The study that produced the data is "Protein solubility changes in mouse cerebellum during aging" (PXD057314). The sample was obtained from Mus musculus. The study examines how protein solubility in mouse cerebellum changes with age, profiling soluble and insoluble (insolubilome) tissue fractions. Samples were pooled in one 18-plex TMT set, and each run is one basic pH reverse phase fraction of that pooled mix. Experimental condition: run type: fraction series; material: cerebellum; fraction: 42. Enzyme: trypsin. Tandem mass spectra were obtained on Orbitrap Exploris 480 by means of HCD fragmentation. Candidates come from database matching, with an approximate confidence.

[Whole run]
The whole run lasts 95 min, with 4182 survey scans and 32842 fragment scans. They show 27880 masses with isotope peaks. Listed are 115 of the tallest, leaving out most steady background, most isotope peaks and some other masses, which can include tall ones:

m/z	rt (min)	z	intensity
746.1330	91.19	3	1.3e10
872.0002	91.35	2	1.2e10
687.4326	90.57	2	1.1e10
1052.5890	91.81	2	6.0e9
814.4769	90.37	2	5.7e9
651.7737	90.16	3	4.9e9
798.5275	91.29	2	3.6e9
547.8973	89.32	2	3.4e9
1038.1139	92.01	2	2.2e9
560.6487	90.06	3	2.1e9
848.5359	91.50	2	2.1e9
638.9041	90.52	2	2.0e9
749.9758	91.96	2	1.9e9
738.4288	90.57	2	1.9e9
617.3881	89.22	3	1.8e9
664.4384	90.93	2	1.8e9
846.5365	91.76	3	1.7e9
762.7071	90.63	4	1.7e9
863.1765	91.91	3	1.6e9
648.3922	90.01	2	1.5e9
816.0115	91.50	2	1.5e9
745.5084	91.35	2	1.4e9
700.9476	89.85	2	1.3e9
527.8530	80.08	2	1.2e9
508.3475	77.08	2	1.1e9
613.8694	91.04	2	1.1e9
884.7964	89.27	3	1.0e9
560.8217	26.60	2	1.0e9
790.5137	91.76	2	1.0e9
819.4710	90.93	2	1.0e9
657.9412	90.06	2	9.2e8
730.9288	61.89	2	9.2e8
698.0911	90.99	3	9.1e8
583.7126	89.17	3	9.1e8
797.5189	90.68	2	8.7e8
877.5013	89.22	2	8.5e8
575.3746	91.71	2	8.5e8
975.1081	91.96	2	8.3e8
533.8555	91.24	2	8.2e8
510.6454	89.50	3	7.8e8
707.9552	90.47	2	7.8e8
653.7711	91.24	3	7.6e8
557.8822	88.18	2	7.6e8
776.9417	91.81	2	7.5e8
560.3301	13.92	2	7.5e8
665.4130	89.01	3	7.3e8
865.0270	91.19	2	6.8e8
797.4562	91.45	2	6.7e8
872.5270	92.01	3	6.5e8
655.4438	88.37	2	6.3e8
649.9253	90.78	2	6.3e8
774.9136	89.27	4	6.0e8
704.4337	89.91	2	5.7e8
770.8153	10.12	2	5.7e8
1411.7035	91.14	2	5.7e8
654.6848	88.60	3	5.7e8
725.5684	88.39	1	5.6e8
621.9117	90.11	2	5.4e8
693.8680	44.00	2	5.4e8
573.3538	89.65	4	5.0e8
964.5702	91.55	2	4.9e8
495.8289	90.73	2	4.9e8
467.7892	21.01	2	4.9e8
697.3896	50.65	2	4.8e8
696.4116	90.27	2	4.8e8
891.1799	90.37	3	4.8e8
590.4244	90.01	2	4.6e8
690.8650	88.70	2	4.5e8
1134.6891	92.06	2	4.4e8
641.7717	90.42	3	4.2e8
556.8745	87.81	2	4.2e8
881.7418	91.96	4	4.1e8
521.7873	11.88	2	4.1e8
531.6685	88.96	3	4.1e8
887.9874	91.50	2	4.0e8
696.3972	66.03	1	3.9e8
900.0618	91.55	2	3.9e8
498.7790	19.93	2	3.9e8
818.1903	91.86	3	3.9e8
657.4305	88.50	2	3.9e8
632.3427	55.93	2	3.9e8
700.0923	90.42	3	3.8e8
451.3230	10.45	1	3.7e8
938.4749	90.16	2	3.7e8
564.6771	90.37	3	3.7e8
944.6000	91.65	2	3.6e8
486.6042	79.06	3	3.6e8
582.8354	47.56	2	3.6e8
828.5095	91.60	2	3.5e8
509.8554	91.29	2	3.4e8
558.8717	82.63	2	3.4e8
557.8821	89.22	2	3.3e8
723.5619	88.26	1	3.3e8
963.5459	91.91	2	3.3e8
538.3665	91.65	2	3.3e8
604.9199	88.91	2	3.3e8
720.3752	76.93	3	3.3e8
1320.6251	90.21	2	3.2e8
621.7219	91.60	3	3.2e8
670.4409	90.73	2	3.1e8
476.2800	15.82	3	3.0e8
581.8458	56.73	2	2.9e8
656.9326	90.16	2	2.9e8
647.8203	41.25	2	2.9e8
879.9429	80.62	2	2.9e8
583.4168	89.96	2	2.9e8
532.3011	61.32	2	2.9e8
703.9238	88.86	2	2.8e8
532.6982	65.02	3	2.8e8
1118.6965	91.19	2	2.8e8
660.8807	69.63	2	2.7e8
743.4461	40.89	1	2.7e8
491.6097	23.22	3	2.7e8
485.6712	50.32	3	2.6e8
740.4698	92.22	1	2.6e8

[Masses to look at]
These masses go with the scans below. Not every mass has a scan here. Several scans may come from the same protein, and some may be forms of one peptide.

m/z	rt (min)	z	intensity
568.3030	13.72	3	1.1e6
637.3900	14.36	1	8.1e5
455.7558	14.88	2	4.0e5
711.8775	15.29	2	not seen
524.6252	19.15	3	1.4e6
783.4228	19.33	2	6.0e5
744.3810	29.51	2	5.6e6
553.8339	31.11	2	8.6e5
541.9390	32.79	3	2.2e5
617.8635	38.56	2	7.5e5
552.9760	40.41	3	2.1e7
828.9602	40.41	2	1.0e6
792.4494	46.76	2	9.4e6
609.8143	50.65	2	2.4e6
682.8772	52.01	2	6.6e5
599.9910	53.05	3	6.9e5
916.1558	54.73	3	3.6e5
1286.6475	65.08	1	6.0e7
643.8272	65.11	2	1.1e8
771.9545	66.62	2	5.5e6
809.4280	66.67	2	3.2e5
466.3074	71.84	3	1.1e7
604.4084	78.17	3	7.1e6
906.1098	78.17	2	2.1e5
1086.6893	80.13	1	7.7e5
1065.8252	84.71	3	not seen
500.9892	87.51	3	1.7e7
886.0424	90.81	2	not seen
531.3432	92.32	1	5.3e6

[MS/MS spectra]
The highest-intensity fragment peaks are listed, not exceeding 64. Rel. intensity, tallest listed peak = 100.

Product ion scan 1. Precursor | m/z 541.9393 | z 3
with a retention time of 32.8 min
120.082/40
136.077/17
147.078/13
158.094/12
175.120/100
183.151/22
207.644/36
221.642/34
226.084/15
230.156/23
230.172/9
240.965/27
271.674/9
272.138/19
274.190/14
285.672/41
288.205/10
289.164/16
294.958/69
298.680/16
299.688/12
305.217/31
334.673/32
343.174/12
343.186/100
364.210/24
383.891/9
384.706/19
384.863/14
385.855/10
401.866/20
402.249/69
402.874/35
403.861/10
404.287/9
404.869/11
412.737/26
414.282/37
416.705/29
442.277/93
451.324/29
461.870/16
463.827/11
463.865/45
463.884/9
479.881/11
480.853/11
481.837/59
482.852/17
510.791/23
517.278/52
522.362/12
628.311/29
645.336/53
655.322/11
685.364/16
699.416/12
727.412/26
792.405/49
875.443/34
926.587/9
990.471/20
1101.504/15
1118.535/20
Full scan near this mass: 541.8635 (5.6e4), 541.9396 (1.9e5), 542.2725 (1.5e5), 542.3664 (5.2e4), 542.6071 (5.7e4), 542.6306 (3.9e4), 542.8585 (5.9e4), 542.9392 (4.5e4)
Putative peptide: (tmtpro)-HQDM(ox)FQDLNR - 99%
Ions assigned:
mz,ion
175.120,y1 +R
289.164,y2 +N
402.249,y3 +L
517.278,y4 +D
645.336,y5 +Q
792.405,y6 +F
442.277,b1 +(tmtpro)-H
221.642,b1(2+)
285.672,b2(2+) +Q
685.364,b3 +D
343.186,b3(2+)
416.705,b4(2+) +M(ox)
158.094,y1-17
272.138,y2-17
628.311,y5-17
875.443,y7-64
990.471,y8-64
1118.535,y9-64
334.673,b3-17(2+)
414.282,a1
120.082,imm(F)
305.217,intact tag

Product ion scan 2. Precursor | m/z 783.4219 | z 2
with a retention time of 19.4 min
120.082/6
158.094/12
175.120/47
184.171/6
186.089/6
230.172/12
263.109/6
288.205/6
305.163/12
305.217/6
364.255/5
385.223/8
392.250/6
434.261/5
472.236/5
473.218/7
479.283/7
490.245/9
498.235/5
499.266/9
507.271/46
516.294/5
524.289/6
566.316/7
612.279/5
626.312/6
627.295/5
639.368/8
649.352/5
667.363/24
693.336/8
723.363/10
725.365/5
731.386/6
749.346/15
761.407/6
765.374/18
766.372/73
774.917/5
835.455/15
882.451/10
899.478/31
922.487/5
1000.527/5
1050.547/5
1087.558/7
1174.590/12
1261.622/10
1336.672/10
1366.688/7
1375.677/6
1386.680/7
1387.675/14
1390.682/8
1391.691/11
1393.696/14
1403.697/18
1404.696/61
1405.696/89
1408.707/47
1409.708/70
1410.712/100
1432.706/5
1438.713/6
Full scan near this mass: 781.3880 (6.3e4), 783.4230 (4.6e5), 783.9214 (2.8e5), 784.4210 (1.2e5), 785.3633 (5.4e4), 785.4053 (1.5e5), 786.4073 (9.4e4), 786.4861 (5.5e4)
Putative peptide: (tmtpro)-SSSTPASQNNLR - 99%
Ions assigned:
mz,ion
175.120,y1 +R
288.205,y2 +L
516.294,y4 +NN
731.386,y6 +SQ
899.478,y8 +PA
1000.527,y9 +T
1087.558,y10 +S
1174.590,y11 +S
392.250,b1 +(tmtpro)-S
479.283,b2 +S
566.316,b3 +S
667.363,b4 +T
835.455,b6 +PA
922.487,b7 +S
1050.547,b8 +Q
158.094,y1-17
385.223,y3-17
499.266,y4-17
882.451,y8-17
649.352,b4-18
364.255,a1
639.368,a4
498.235,int PASQN
612.279,int PASQNN
305.217,intact tag

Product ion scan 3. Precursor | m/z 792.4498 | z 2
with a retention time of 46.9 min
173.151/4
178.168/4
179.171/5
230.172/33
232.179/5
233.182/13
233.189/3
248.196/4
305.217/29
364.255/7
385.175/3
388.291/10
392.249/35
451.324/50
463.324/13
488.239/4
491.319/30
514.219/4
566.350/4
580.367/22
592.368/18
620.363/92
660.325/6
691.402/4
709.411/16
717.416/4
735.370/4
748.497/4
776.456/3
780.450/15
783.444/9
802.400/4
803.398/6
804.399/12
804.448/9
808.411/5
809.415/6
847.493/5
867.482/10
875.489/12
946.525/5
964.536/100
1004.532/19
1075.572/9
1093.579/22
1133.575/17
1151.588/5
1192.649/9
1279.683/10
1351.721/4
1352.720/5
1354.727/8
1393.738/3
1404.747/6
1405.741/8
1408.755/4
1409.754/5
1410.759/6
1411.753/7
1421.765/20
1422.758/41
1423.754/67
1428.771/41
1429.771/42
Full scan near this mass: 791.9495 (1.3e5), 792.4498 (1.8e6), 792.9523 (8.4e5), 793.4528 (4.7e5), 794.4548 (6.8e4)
Putative peptide: (tmtpro)-SVEPSAEEK(tmtpro) - 99%
Ions assigned:
mz,ion
451.324,y1 +K(tmtpro)
580.367,y2 +E
709.411,y3 +E
780.450,y4 +A
867.482,y5 +S
964.536,y6 +P
1093.579,y7 +E
1192.649,y8 +V
392.249,b1 +(tmtpro)-S
491.319,b2 +V
620.363,b3 +E
717.416,b4 +P
804.448,b5 +S
875.489,b6 +A
1004.532,b7 +E
1133.575,b8 +E
691.402,y3-18
946.525,y6-18
1075.572,y7-18
364.255,a1
463.324,a2
592.368,a3
776.456,a5
847.493,a6
783.444,precursor-18(2+)
385.175,int EPSA
514.219,int PSAEE
305.217,intact tag

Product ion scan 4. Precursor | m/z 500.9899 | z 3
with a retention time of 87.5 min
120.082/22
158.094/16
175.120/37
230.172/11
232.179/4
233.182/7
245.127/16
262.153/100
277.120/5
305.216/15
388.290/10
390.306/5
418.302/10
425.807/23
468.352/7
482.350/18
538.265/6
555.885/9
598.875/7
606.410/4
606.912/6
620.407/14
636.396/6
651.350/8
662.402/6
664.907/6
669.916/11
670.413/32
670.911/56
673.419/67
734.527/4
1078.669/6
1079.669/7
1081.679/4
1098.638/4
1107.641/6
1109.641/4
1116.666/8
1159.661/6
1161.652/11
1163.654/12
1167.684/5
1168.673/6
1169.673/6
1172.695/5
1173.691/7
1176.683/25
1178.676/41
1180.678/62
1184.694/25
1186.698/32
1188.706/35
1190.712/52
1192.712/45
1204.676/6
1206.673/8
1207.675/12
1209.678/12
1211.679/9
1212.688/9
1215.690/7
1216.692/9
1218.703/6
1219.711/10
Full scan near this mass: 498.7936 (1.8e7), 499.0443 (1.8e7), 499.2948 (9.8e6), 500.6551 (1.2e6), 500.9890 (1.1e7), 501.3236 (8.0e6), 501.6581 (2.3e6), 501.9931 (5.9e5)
Putative peptide: (tmtpro)-LK(tmtpro)LFESR - 99%
Ions assigned:
mz,ion
175.120,y1 +R
262.153,y2 +S
538.265,y4 +FE
651.350,y5 +L
418.302,b1 +(tmtpro)-L
425.807,b2(2+) +K(tmtpro)
482.350,b3(2+) +L
555.885,b4(2+) +F
620.407,b5(2+) +E
158.094,y1-17
245.127,y2-17
390.306,a1
120.082,imm(F)
305.216,intact tag

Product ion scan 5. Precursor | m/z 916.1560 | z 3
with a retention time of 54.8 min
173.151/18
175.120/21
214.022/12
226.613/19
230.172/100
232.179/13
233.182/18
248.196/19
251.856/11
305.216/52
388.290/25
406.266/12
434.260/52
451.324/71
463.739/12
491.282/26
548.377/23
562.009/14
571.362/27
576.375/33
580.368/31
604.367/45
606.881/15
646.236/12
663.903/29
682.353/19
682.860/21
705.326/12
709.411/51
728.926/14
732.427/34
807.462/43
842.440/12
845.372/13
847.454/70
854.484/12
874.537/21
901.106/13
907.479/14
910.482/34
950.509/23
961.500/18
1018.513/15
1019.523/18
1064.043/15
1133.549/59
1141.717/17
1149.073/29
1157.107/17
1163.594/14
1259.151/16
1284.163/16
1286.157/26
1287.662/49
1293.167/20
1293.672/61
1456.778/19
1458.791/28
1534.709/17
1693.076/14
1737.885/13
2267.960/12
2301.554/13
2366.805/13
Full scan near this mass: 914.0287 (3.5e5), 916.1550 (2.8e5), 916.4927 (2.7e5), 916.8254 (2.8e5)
Putative peptide: (tmtpro)-EGLQDNGDGTENAK(tmtpro)EEK(tmtpro) - 99%
Ions assigned:
mz,ion
451.324,y1 +K(tmtpro)
580.368,y2 +E
709.411,y3 +E
1141.717,y4 +K(tmtpro)
571.362,y4(2+)
606.881,y5(2+) +A
663.903,y6(2+) +N
807.462,y9(2+) +GTE
950.509,y12(2+) +NGD
1157.107,y16(2+)
434.260,b1 +(tmtpro)-E
491.282,b2 +G
604.367,b3 +L
732.427,b4 +Q
847.454,b5 +D
961.500,b6 +N
1018.513,b7 +G
1133.549,b8 +D
1534.709,b12
1019.523,b14(2+) +AK(tmtpro)
406.266,a1
576.375,a3
910.482,precursor-17(3+)
305.216,intact tag

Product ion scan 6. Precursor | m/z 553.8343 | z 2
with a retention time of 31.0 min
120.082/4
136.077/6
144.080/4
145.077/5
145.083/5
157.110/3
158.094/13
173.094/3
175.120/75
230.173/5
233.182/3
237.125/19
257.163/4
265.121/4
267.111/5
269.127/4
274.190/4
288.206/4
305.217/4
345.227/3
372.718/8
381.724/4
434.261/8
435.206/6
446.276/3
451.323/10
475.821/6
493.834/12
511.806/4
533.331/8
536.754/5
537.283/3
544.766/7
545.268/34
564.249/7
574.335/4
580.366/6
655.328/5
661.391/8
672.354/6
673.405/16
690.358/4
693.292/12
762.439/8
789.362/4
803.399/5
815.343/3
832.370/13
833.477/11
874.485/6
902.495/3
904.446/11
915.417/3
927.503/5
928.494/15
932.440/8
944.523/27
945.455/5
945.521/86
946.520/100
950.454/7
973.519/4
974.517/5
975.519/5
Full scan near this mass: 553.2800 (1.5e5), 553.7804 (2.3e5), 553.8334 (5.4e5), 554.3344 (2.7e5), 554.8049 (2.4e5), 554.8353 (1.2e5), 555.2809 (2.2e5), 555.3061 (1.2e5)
Putative peptide: (tmtpro)-EVQTAVR - 99%
Ions assigned:
mz,ion
175.120,y1 +R
274.190,y2 +V
345.227,y3 +A
446.276,y4 +T
574.335,y5 +Q
673.405,y6 +V
434.261,b1 +(tmtpro)-E
533.331,b2 +V
661.391,b3 +Q
762.439,b4 +T
833.477,b5 +A
157.110,y1-18
158.094,y1-17
257.163,y2-17
305.217,intact tag

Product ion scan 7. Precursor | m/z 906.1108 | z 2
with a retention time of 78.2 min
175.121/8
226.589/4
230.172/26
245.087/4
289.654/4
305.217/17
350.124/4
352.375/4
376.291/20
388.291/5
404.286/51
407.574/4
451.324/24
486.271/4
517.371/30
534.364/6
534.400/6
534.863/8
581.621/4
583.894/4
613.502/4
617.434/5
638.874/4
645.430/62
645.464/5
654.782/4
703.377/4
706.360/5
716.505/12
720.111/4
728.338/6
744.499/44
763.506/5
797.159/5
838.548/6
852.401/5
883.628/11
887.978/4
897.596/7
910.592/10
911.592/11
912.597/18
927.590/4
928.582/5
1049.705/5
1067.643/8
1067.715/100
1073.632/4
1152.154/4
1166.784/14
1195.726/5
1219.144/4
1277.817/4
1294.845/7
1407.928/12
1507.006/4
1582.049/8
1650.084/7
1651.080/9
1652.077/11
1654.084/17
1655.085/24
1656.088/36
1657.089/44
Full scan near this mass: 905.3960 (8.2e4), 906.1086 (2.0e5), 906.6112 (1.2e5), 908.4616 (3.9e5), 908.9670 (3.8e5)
Putative peptide: (tmtpro)-VIQVPSK(tmtpro)K(tmtpro) - 99%
Ions assigned:
mz,ion
451.324,y1 +K(tmtpro)
883.628,y2 +K(tmtpro)
1067.715,y4 +PS
534.364,y4(2+)
1166.784,y5 +V
583.894,y5(2+)
1294.845,y6 +Q
1407.928,y7 +I
404.286,b1 +(tmtpro)-V
517.371,b2 +I
645.430,b3 +Q
744.499,b4 +V
928.582,b6 +PS
1049.705,y4-18
1277.817,y6-17
376.291,a1
617.434,a3
716.505,a4
897.596,precursor-17(2+)
305.217,intact tag
534.863,y4(2+) M+1

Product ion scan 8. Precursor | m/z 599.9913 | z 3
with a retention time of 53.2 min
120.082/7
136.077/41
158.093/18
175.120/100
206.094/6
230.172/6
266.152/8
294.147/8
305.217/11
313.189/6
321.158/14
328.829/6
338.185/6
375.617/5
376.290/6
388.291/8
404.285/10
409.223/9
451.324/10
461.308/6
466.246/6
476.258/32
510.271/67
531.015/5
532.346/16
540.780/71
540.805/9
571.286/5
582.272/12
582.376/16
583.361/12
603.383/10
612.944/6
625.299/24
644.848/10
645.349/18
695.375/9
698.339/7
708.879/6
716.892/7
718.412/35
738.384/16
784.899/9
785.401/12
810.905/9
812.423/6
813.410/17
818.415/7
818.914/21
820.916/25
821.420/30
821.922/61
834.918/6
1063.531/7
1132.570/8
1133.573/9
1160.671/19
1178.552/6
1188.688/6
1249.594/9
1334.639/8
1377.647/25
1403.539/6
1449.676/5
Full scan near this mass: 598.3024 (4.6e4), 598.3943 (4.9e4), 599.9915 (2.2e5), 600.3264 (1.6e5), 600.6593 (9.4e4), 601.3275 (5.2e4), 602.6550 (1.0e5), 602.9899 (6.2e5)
Putative peptide: (tmtpro)-VGAADEGRIDTAYR - 99%
Ions assigned:
mz,ion
175.120,y1 +R
338.185,y2 +Y
409.223,y3 +A
510.271,y4 +T
625.299,y5 +D
738.384,y6 +I
476.258,y8(2+) +GR
540.780,y9(2+) +E
404.285,b1 +(tmtpro)-V
461.308,b2 +G
532.346,b3 +A
603.383,b4 +A
718.412,b5 +D
644.848,b10(2+)
695.375,b11(2+) +T
812.423,b13(2+) +AY
158.093,y1-17
321.158,y2-17
1063.531,y9-17
1178.552,y10-17
1249.594,y11-17
1377.647,y13-17
376.290,a1
136.077,imm(Y)
305.217,intact tag

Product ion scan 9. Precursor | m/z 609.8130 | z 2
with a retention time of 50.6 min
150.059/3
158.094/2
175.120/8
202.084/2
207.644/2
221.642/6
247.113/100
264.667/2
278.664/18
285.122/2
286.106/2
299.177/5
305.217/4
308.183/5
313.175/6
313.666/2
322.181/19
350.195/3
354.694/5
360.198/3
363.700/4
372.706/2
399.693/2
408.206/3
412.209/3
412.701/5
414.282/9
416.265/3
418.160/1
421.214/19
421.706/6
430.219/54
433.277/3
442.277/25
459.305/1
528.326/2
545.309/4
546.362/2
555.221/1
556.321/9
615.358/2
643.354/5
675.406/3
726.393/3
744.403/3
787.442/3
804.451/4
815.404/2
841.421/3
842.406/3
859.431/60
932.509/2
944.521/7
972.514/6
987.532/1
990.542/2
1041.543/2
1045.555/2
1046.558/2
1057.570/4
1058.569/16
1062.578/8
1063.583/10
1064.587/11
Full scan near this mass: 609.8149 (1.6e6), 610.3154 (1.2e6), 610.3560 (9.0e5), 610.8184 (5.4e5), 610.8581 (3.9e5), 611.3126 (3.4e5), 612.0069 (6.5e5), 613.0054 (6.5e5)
Putative peptide: (tmtpro)-HNSTDLPM - 99%
Ions assigned:
mz,ion
150.059,y1 +M
247.113,y2 +P
360.198,y3 +L
442.277,b1 +(tmtpro)-H
556.321,b2 +N
643.354,b3 +S
744.403,b4 +T
372.706,b4(2+)
859.431,b5 +D
430.219,b5(2+)
972.514,b6 +L
726.393,b4-18
363.700,b4-18(2+)
841.421,b5-18
842.406,b5-17
421.214,b5-18(2+)
421.706,b5-17(2+)
414.282,a1
528.326,a2
615.358,a3
944.521,a6
202.084,int NS
418.160,int NSTD
305.217,intact tag
Probable co-eluting peptide: (tmtpro)-QLEEQLR, charge 2, m/z 610.36; its peaks: y1 175.120, y3 416.265, y4 545.309, b2 546.362, b3 675.406, y6 787.442, b4 804.451, b5 932.509

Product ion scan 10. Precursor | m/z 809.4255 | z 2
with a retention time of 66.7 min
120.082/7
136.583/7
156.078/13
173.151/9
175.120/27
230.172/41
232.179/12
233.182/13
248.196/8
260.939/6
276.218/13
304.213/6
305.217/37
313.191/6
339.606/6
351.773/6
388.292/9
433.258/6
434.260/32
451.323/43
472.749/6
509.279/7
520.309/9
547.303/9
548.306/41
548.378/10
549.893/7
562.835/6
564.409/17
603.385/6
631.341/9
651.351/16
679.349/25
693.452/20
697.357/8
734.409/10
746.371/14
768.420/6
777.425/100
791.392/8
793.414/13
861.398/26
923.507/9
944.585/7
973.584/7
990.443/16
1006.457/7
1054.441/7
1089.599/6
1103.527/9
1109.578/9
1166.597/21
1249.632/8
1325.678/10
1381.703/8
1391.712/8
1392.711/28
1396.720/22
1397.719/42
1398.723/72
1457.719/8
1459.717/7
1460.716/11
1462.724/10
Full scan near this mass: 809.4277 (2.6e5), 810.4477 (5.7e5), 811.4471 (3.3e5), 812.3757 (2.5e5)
Putative peptide: (tmtpro)-M(ox)GGEDDELK(tmtpro) - 90%
Ions assigned:
mz,ion
451.323,y1 +K(tmtpro)
564.409,y2 +L
693.452,y3 +E
923.507,y5 +DD
1109.578,y7 +GE
1166.597,y8 +G
509.279,b2 +(tmtpro)-M(ox)G
1054.441,b7
631.341,b4-64
746.371,b5-64
861.398,b6-64
990.443,b7-64
1103.527,b8-64
777.425,precursor-64(2+)
305.217,intact tag

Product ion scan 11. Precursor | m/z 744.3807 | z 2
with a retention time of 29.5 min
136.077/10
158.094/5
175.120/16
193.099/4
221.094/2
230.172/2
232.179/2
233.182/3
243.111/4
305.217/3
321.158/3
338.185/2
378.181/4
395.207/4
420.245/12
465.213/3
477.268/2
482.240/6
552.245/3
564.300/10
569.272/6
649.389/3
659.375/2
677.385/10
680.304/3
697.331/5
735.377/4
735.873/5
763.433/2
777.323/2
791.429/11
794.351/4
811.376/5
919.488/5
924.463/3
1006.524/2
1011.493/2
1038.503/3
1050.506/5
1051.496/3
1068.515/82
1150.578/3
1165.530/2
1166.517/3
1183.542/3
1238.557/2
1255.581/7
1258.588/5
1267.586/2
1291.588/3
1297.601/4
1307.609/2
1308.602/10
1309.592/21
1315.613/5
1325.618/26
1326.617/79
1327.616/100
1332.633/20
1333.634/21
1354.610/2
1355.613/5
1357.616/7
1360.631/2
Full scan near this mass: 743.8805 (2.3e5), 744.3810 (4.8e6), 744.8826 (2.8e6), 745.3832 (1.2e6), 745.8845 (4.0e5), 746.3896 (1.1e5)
Putative peptide: (tmtpro)-DGSLNQSSGYR - 99%
Ions assigned:
mz,ion
175.120,y1 +R
338.185,y2 +Y
395.207,y3 +G
482.240,y4 +S
569.272,y5 +S
697.331,y6 +Q
811.376,y7 +N
924.463,y8 +L
1011.493,y9 +S
1068.515,y10 +G
420.245,b1 +(tmtpro)-D
477.268,b2 +G
564.300,b3 +S
677.385,b4 +L
791.429,b5 +N
919.488,b6 +Q
1006.524,b7 +S
1150.578,b9 +SG
158.094,y1-17
321.158,y2-17
378.181,y3-17
465.213,y4-17
552.245,y5-17
680.304,y6-17
794.351,y7-17
1050.506,y10-18
1051.496,y10-17
659.375,b4-18
649.389,a4
763.433,a5
735.377,precursor-18(2+)
735.873,precursor-17(2+)
136.077,imm(Y)
305.217,intact tag

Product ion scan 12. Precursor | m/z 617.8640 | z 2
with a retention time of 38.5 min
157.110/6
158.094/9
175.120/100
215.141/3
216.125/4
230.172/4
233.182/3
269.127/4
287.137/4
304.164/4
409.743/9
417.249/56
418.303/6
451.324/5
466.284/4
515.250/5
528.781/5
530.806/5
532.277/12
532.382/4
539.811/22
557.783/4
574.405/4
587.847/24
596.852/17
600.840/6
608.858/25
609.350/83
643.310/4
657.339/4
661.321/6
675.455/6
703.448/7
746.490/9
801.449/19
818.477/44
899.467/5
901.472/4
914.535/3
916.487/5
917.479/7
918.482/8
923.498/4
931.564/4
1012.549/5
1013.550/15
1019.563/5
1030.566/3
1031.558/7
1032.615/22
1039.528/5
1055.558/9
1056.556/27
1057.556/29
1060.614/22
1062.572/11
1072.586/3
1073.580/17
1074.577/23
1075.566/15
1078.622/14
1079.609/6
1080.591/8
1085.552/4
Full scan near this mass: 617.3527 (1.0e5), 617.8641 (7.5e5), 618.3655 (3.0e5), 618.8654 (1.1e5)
Putative peptide: (tmtpro)-LREDLER - 99%
Ions assigned:
mz,ion
175.120,y1 +R
304.164,y2 +E
417.249,y3 +L
532.277,y4 +D
661.321,y5 +E
418.303,b1 +(tmtpro)-L
574.405,b2 +R
703.448,b3 +E
818.477,b4 +D
409.743,b4(2+)
931.564,b5 +L
466.284,b5(2+)
1060.614,b6 +E
530.806,b6(2+)
157.110,y1-18
158.094,y1-17
287.137,y2-17
515.250,y4-17
643.310,y5-18
801.449,b4-17
914.535,b5-17
675.455,a3
1032.615,a6
608.858,precursor-18(2+)
609.350,precursor-17(2+)

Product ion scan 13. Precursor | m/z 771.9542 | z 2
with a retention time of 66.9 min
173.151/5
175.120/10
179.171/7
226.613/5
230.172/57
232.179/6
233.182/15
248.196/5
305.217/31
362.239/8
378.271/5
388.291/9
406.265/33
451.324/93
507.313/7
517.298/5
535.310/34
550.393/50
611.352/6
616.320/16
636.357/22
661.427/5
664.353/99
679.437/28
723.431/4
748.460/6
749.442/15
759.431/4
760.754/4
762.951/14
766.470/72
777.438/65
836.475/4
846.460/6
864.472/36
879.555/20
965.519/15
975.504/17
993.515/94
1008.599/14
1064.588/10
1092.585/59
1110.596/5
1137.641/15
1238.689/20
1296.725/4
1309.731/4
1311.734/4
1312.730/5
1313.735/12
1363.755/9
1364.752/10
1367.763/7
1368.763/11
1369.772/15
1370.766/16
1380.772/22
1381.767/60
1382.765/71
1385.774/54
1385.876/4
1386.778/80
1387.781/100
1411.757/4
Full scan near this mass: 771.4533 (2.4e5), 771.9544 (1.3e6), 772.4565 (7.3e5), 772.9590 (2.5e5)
Putative peptide: (tmtpro)-TEEISEVK(tmtpro) - 99%
Ions assigned:
mz,ion
451.324,y1 +K(tmtpro)
550.393,y2 +V
679.437,y3 +E
766.470,y4 +S
879.555,y5 +I
1008.599,y6 +E
1137.641,y7 +E
406.265,b1 +(tmtpro)-T
535.310,b2 +E
664.353,b3 +E
777.438,b4 +I
864.472,b5 +S
993.515,b6 +E
1092.585,b7 +V
661.427,y3-18
748.460,y4-18
749.442,y4-17
517.298,b2-18
759.431,b4-18
846.460,b5-18
975.504,b6-18
378.271,a1
507.313,a2
636.357,a3
836.475,a5
965.519,a6
1064.588,a7
762.951,precursor-18(2+)
305.217,intact tag

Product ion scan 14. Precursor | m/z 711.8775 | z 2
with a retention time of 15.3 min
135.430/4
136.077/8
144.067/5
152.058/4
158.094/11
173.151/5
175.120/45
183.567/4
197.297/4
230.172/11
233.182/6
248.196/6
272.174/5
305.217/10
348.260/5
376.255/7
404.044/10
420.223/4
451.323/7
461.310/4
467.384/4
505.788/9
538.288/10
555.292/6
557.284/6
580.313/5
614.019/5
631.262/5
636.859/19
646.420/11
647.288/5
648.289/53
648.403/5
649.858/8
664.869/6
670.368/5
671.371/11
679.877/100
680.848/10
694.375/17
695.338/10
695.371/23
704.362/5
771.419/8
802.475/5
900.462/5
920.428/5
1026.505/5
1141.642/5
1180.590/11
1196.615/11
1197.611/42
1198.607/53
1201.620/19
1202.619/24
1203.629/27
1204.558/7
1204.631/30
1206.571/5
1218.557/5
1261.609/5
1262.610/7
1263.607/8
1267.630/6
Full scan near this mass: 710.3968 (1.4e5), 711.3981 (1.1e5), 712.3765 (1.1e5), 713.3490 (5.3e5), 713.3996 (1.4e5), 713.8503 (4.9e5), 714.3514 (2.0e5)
Putative peptide: (tmtpro)-AM(ox)ETLHASSR - 90%
Ions assigned:
mz,ion
175.120,y1 +R
420.223,y4 +ASS
557.284,y5 +H
670.368,y6 +L
771.419,y7 +T
900.462,y8 +E
376.255,b1 +(tmtpro)-A
158.094,y1-17
802.475,b5-64
348.260,a1
679.877,precursor-64(2+)
305.217,intact tag

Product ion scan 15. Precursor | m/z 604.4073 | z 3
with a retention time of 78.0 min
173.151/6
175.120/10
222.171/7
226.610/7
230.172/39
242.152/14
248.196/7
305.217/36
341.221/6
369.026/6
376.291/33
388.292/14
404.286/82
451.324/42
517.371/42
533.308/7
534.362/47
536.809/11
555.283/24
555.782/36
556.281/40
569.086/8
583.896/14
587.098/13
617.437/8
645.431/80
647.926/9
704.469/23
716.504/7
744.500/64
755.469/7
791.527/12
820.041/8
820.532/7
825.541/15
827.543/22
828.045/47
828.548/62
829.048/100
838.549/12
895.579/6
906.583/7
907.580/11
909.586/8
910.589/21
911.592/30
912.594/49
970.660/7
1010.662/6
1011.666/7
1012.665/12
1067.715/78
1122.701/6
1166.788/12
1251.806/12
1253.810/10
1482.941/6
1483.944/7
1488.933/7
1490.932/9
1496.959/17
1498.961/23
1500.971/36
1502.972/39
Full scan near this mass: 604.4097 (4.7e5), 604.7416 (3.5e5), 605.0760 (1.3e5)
The same neutral mass as scan 7, in a different charge state and at about the same time. The peaks in common include scan 7's b2, b3, b4, y1, y4, y4(2+), y5 and y5(2+).
Putative peptide: (tmtpro)-VIQVPSK(tmtpro)K(tmtpro) - 99%
Ions assigned:
mz,ion
451.324,y1 +K(tmtpro)
970.660,y3 +SK(tmtpro)
1067.715,y4 +P
534.362,y4(2+)
1166.788,y5 +V
583.896,y5(2+)
647.926,y6(2+) +Q
704.469,y7(2+) +I
404.286,b1 +(tmtpro)-V
517.371,b2 +I
645.431,b3 +Q
744.500,b4 +V
376.291,a1
617.437,a3
716.504,a4
341.221,int IQV
305.217,intact tag

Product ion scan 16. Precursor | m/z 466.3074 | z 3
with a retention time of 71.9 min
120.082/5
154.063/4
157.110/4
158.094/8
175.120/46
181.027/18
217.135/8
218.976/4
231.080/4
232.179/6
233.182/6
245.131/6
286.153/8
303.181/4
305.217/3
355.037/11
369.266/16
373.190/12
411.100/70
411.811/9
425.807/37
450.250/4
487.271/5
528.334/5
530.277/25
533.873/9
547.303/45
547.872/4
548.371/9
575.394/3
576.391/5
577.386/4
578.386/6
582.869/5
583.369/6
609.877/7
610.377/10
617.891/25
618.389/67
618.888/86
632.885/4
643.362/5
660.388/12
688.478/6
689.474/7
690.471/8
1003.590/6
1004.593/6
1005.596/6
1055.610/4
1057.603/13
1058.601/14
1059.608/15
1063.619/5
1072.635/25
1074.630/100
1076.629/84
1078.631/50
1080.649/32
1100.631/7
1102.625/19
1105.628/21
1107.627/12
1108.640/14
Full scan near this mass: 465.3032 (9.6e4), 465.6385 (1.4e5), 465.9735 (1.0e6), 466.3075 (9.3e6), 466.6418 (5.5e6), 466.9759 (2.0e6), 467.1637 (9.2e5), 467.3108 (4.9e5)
Putative peptide: (tmtpro)-K(tmtpro)IAAMVR - 80%
Ions assigned:
mz,ion
175.120,y1 +R
547.303,y5
660.388,y6 +I
369.266,b1(2+) +(tmtpro)-K(tmtpro)
425.807,b2(2+) +I
157.110,y1-18
158.094,y1-17
530.277,y5-17
643.362,y6-17
305.217,intact tag

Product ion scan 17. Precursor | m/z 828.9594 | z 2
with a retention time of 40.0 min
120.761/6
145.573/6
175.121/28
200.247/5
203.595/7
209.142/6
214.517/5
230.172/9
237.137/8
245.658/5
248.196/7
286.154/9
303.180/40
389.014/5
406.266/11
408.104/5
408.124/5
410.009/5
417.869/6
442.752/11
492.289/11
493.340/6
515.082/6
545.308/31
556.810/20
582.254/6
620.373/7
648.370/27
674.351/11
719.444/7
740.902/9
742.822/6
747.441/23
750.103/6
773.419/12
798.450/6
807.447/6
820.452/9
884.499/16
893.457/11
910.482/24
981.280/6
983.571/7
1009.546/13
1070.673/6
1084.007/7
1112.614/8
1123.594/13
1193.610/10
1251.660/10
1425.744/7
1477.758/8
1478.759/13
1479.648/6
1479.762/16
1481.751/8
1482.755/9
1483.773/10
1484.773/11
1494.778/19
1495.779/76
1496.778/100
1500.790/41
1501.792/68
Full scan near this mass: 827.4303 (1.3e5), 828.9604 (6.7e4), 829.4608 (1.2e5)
Putative peptide: (tmtpro)-TQNVHVEIEQR - 99%
Ions assigned:
mz,ion
175.121,y1 +R
303.180,y2 +Q
545.308,y4 +IE
674.351,y5 +E
773.419,y6 +V
910.482,y7 +H
1009.546,y8 +V
1123.594,y9 +N
1251.660,y10 +Q
406.266,b1 +(tmtpro)-T
648.370,b3 +QN
747.441,b4 +V
884.499,b5 +H
442.752,b5(2+)
983.571,b6 +V
492.289,b6(2+)
1112.614,b7 +E
556.810,b7(2+)
286.154,y2-17
893.457,y7-17
620.373,a3
719.444,a4
820.452,precursor-17(2+)

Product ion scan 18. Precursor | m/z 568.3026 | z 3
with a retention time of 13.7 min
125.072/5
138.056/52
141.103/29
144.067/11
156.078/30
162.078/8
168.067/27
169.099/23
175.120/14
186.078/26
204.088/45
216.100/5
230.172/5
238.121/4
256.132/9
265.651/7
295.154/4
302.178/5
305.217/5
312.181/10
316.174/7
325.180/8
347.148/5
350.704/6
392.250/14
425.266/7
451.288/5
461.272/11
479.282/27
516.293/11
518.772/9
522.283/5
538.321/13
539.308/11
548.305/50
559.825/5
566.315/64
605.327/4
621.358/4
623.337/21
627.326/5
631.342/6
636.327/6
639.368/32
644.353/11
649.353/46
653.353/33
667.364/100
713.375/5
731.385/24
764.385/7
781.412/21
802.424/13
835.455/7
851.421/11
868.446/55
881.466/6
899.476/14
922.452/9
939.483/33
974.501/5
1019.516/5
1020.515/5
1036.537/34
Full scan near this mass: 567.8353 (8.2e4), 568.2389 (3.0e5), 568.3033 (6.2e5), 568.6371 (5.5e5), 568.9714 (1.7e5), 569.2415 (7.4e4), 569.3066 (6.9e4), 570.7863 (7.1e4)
Compared with scan 2, the neutral mass is about 137.06 Da heavier. Recurring here: scan 2's b1, b2, b3, b4 and b6. Moved by the same mass: that scan's y1 to 312.181 (y2 here), y2 to 425.266 (y3 here), y4 to 653.353 (y5 here), y6 to 868.446 (y7 here), y8 to 1036.537 (y9 here).
Putative peptide: (tmtpro)-SSSTPASQNNLRH - 99%
Ions assigned:
mz,ion
156.078,y1 +H
312.181,y2 +R
425.266,y3 +L
539.308,y4 +N
653.353,y5 +N
781.412,y6 +Q
868.446,y7 +S
939.483,y8 +A
1036.537,y9 +P
518.772,y9(2+)
392.250,b1 +(tmtpro)-S
479.282,b2 +S
566.315,b3 +S
667.364,b4 +T
835.455,b6 +PA
295.154,y2-17
522.283,y4-17
636.327,y5-17
764.385,y6-17
851.421,y7-17
922.452,y8-17
1019.516,y9-17
461.272,b2-18
548.305,b3-18
649.353,b4-18
451.288,a2
538.321,a3
639.368,a4
141.103,int PA-28
169.099,int PA
216.100,int SQ
238.121,int PAS-18
256.132,int PAS
305.217,intact tag
1020.515,y9-17 M+1

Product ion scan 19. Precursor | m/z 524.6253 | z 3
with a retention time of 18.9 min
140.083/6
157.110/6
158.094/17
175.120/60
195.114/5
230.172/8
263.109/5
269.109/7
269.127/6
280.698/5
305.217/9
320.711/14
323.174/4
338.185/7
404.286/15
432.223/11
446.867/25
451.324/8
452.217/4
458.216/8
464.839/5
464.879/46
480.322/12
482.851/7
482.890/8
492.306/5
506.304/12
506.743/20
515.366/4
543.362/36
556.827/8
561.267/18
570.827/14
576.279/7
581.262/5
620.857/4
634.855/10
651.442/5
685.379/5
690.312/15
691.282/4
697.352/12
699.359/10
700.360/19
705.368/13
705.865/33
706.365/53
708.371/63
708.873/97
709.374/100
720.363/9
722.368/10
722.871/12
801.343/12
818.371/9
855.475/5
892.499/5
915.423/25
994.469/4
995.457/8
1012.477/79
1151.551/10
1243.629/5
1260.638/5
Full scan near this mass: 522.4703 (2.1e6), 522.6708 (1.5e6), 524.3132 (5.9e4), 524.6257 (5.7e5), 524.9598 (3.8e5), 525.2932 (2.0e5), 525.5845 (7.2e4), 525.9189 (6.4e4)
Putative peptide: (tmtpro)-VRPPQEEQER - 99%
Ions assigned:
mz,ion
175.120,y1 +R
432.223,y3 +QE
561.267,y4 +E
690.312,y5 +E
818.371,y6 +Q
915.423,y7 +P
458.216,y7(2+)
1012.477,y8 +P
506.743,y8(2+)
404.286,b1 +(tmtpro)-V
280.698,b2(2+) +R
506.304,b6(2+)
570.827,b7(2+) +E
634.855,b8(2+) +Q
157.110,y1-18
158.094,y1-17
801.343,y6-17
994.469,y8-18
995.457,y8-17
1151.551,y9-17
576.279,y9-17(2+)
543.362,b2-17
320.711,b3-17(2+)
323.174,int PPQ
452.217,int PPQE
581.262,int PPQEE
305.217,intact tag

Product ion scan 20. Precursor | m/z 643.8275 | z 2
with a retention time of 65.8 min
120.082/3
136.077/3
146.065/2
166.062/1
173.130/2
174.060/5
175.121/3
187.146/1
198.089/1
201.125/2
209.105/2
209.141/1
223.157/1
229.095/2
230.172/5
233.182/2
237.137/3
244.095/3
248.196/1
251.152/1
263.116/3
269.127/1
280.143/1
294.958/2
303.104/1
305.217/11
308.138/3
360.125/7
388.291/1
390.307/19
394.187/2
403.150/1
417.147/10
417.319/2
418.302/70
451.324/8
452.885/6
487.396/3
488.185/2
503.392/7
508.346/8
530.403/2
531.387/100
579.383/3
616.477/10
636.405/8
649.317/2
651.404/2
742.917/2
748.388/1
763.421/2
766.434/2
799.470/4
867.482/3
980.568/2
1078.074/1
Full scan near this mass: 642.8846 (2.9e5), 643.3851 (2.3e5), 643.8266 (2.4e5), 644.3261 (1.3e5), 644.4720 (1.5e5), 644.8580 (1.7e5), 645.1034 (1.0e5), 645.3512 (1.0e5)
Putative peptide: (ac)-MEGGAYGAGK(tmtpro) - 99%
Ions assigned:
mz,ion
451.324,y1 +K(tmtpro)
508.346,y2 +G
579.383,y3 +A
636.405,y4 +G
799.470,y5 +Y
174.060,b1 +(ac)-M
303.104,b2 +E
360.125,b3 +G
417.147,b4 +G
488.185,b5 +A
146.065,a1
136.077,imm(Y)
305.217,intact tag

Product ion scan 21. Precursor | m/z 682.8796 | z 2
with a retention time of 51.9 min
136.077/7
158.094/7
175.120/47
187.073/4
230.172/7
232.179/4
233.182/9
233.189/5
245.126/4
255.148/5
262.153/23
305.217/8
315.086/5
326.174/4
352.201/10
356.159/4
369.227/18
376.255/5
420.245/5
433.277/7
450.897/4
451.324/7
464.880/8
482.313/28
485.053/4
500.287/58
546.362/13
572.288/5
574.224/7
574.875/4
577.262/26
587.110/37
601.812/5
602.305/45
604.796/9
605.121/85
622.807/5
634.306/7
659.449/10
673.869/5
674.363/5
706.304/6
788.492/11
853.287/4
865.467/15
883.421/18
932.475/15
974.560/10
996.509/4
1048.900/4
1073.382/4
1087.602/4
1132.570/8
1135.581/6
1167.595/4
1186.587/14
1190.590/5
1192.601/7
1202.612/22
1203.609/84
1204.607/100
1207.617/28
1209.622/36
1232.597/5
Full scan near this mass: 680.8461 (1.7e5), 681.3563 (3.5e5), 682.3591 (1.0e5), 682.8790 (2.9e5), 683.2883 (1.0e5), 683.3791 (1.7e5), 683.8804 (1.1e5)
Putative peptide: (tmtpro)-QLLEGEESR - 99%
Ions assigned:
mz,ion
175.120,y1 +R
262.153,y2 +S
577.262,y5 +GEE
706.304,y6 +E
932.475,y8 +LL
433.277,b1 +(tmtpro)-Q
546.362,b2 +L
659.449,b3 +L
788.492,b4 +E
974.560,b6 +GE
158.094,y1-17
245.126,y2-17
673.869,precursor-18(2+)
674.363,precursor-17(2+)
305.217,intact tag

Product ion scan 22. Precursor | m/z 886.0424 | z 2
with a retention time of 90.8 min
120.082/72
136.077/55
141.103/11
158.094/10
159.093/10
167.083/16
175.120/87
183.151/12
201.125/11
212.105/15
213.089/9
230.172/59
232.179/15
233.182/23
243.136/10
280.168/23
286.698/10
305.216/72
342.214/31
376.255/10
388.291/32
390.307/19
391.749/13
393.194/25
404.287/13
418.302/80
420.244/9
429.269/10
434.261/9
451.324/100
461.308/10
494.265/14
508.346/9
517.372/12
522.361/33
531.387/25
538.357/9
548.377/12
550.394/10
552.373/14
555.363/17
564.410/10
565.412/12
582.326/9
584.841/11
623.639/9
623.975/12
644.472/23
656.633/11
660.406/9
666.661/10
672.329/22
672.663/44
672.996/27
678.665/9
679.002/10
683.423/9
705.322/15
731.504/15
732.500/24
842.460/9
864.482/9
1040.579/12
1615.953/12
Putative peptide: (tmtpro)-LLLSPNNYTK(tmtpro) - 99%
Ions assigned:
mz,ion
451.324,y1 +K(tmtpro)
552.373,y2 +T
1040.579,y6
418.302,b1 +(tmtpro)-L
531.387,b2 +L
644.472,b3 +L
731.504,b4 +S
390.307,a1
136.077,imm(Y)
305.216,intact tag

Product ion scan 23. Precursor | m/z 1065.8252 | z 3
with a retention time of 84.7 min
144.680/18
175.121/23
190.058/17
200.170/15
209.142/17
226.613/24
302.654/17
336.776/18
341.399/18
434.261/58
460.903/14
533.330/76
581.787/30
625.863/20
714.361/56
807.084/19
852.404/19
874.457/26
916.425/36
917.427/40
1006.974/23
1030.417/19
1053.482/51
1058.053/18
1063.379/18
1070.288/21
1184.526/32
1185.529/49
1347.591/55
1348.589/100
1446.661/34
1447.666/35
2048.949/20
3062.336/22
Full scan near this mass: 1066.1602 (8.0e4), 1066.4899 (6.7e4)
Putative peptide: (tmtpro)-EVPEDSNSFESSHVYMHSDYNVYR - 90%
Ions assigned:
mz,ion
175.121,y1 +R
714.361,y5
916.425,y7 +SD
1053.482,y8 +H
1184.526,y9 +M
1347.591,y10 +Y
1446.661,y11 +V
434.261,b1 +(tmtpro)-E
533.330,b2 +V
874.457,b5 +PED
917.427,y7 M+1
1447.666,y11 M+1

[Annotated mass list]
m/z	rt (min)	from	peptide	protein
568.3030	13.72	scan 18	(tmtpro)-SSSTPASQNNLRH	Arl2bp
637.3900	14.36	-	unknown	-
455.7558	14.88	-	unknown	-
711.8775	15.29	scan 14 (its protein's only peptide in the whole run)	(tmtpro)-AM(ox)ETLHASSR	Gabbr2 (rests on one peptide)
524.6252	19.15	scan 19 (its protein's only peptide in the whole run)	(tmtpro)-VRPPQEEQER	Itgav (rests on one peptide)
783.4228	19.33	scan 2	(tmtpro)-SSSTPASQNNLR	Arl2bp
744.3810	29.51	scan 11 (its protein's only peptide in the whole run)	(tmtpro)-DGSLNQSSGYR	Fyn (rests on one peptide)
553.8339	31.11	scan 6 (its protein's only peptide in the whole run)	(tmtpro)-EVQTAVR	H2bc26 (or a close relative) (rests on one peptide)
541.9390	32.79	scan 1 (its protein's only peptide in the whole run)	(tmtpro)-HQDM(ox)FQDLNR	Adgrb1 (rests on one peptide)
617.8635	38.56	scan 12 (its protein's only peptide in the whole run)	(tmtpro)-LREDLER	Rps18 (rests on one peptide)
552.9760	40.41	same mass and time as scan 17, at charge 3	(tmtpro)-TQNVHVEIEQR	Mprip
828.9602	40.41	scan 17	(tmtpro)-TQNVHVEIEQR	Mprip
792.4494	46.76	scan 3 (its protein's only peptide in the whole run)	(tmtpro)-SVEPSAEEK(tmtpro)	Nhsl2 (rests on one peptide)
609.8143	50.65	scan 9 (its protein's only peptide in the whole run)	(tmtpro)-HNSTDLPM	Frs2 (rests on one peptide)
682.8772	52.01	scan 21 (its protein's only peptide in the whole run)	(tmtpro)-QLLEGEESR	Krt77 (or a close relative), a contaminant (rests on one peptide)
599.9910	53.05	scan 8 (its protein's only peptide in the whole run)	(tmtpro)-VGAADEGRIDTAYR	Aars2 (rests on one peptide)
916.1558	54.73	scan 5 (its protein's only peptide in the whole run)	(tmtpro)-EGLQDNGDGTENAK(tmtpro)EEK(tmtpro)	Slco1a4 (or a close relative) (rests on one peptide)
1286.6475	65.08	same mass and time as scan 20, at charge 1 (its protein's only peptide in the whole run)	(ac)-MEGGAYGAGK(tmtpro)	Syngr1 (rests on one peptide)
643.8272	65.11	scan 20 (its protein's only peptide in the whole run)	(ac)-MEGGAYGAGK(tmtpro)	Syngr1 (rests on one peptide)
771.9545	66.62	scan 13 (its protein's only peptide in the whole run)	(tmtpro)-TEEISEVK(tmtpro)	App (rests on one peptide)
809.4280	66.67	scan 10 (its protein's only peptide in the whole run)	(tmtpro)-M(ox)GGEDDELK(tmtpro)	Ppp1r8 (rests on one peptide)
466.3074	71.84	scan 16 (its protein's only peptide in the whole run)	(tmtpro)-K(tmtpro)IAAMVR (uncertain)	Dnah11, if the peptide is right (rests on one peptide)
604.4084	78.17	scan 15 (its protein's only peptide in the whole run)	(tmtpro)-VIQVPSK(tmtpro)K(tmtpro)	Selenbp2 (or a close relative) (rests on one peptide)
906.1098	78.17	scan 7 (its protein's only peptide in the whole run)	(tmtpro)-VIQVPSK(tmtpro)K(tmtpro)	Selenbp2 (or a close relative) (rests on one peptide)
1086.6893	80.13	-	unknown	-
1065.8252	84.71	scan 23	(tmtpro)-EVPEDSNSFESSHVYMHSDYNVYR	Ppp1r9a
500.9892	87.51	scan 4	(tmtpro)-LK(tmtpro)LFESR	Mprip
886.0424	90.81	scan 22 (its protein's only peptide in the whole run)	(tmtpro)-LLLSPNNYTK(tmtpro)	Mapk4 (or a close relative) (rests on one peptide)
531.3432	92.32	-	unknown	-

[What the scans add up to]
- Scans 2 and 18: 2 peptides of ADP-ribosylation factor-like protein 2-binding protein (Arl2bp, Q9D385). These scans cover residues 151-163 of its 163 residues.
- Scans 4 and 17: 2 peptides of Myosin phosphatase Rho-interacting protein (Mprip, Q5SWZ5). These scans cover residues 592-602 and 2258-2264 of its 2269 residues.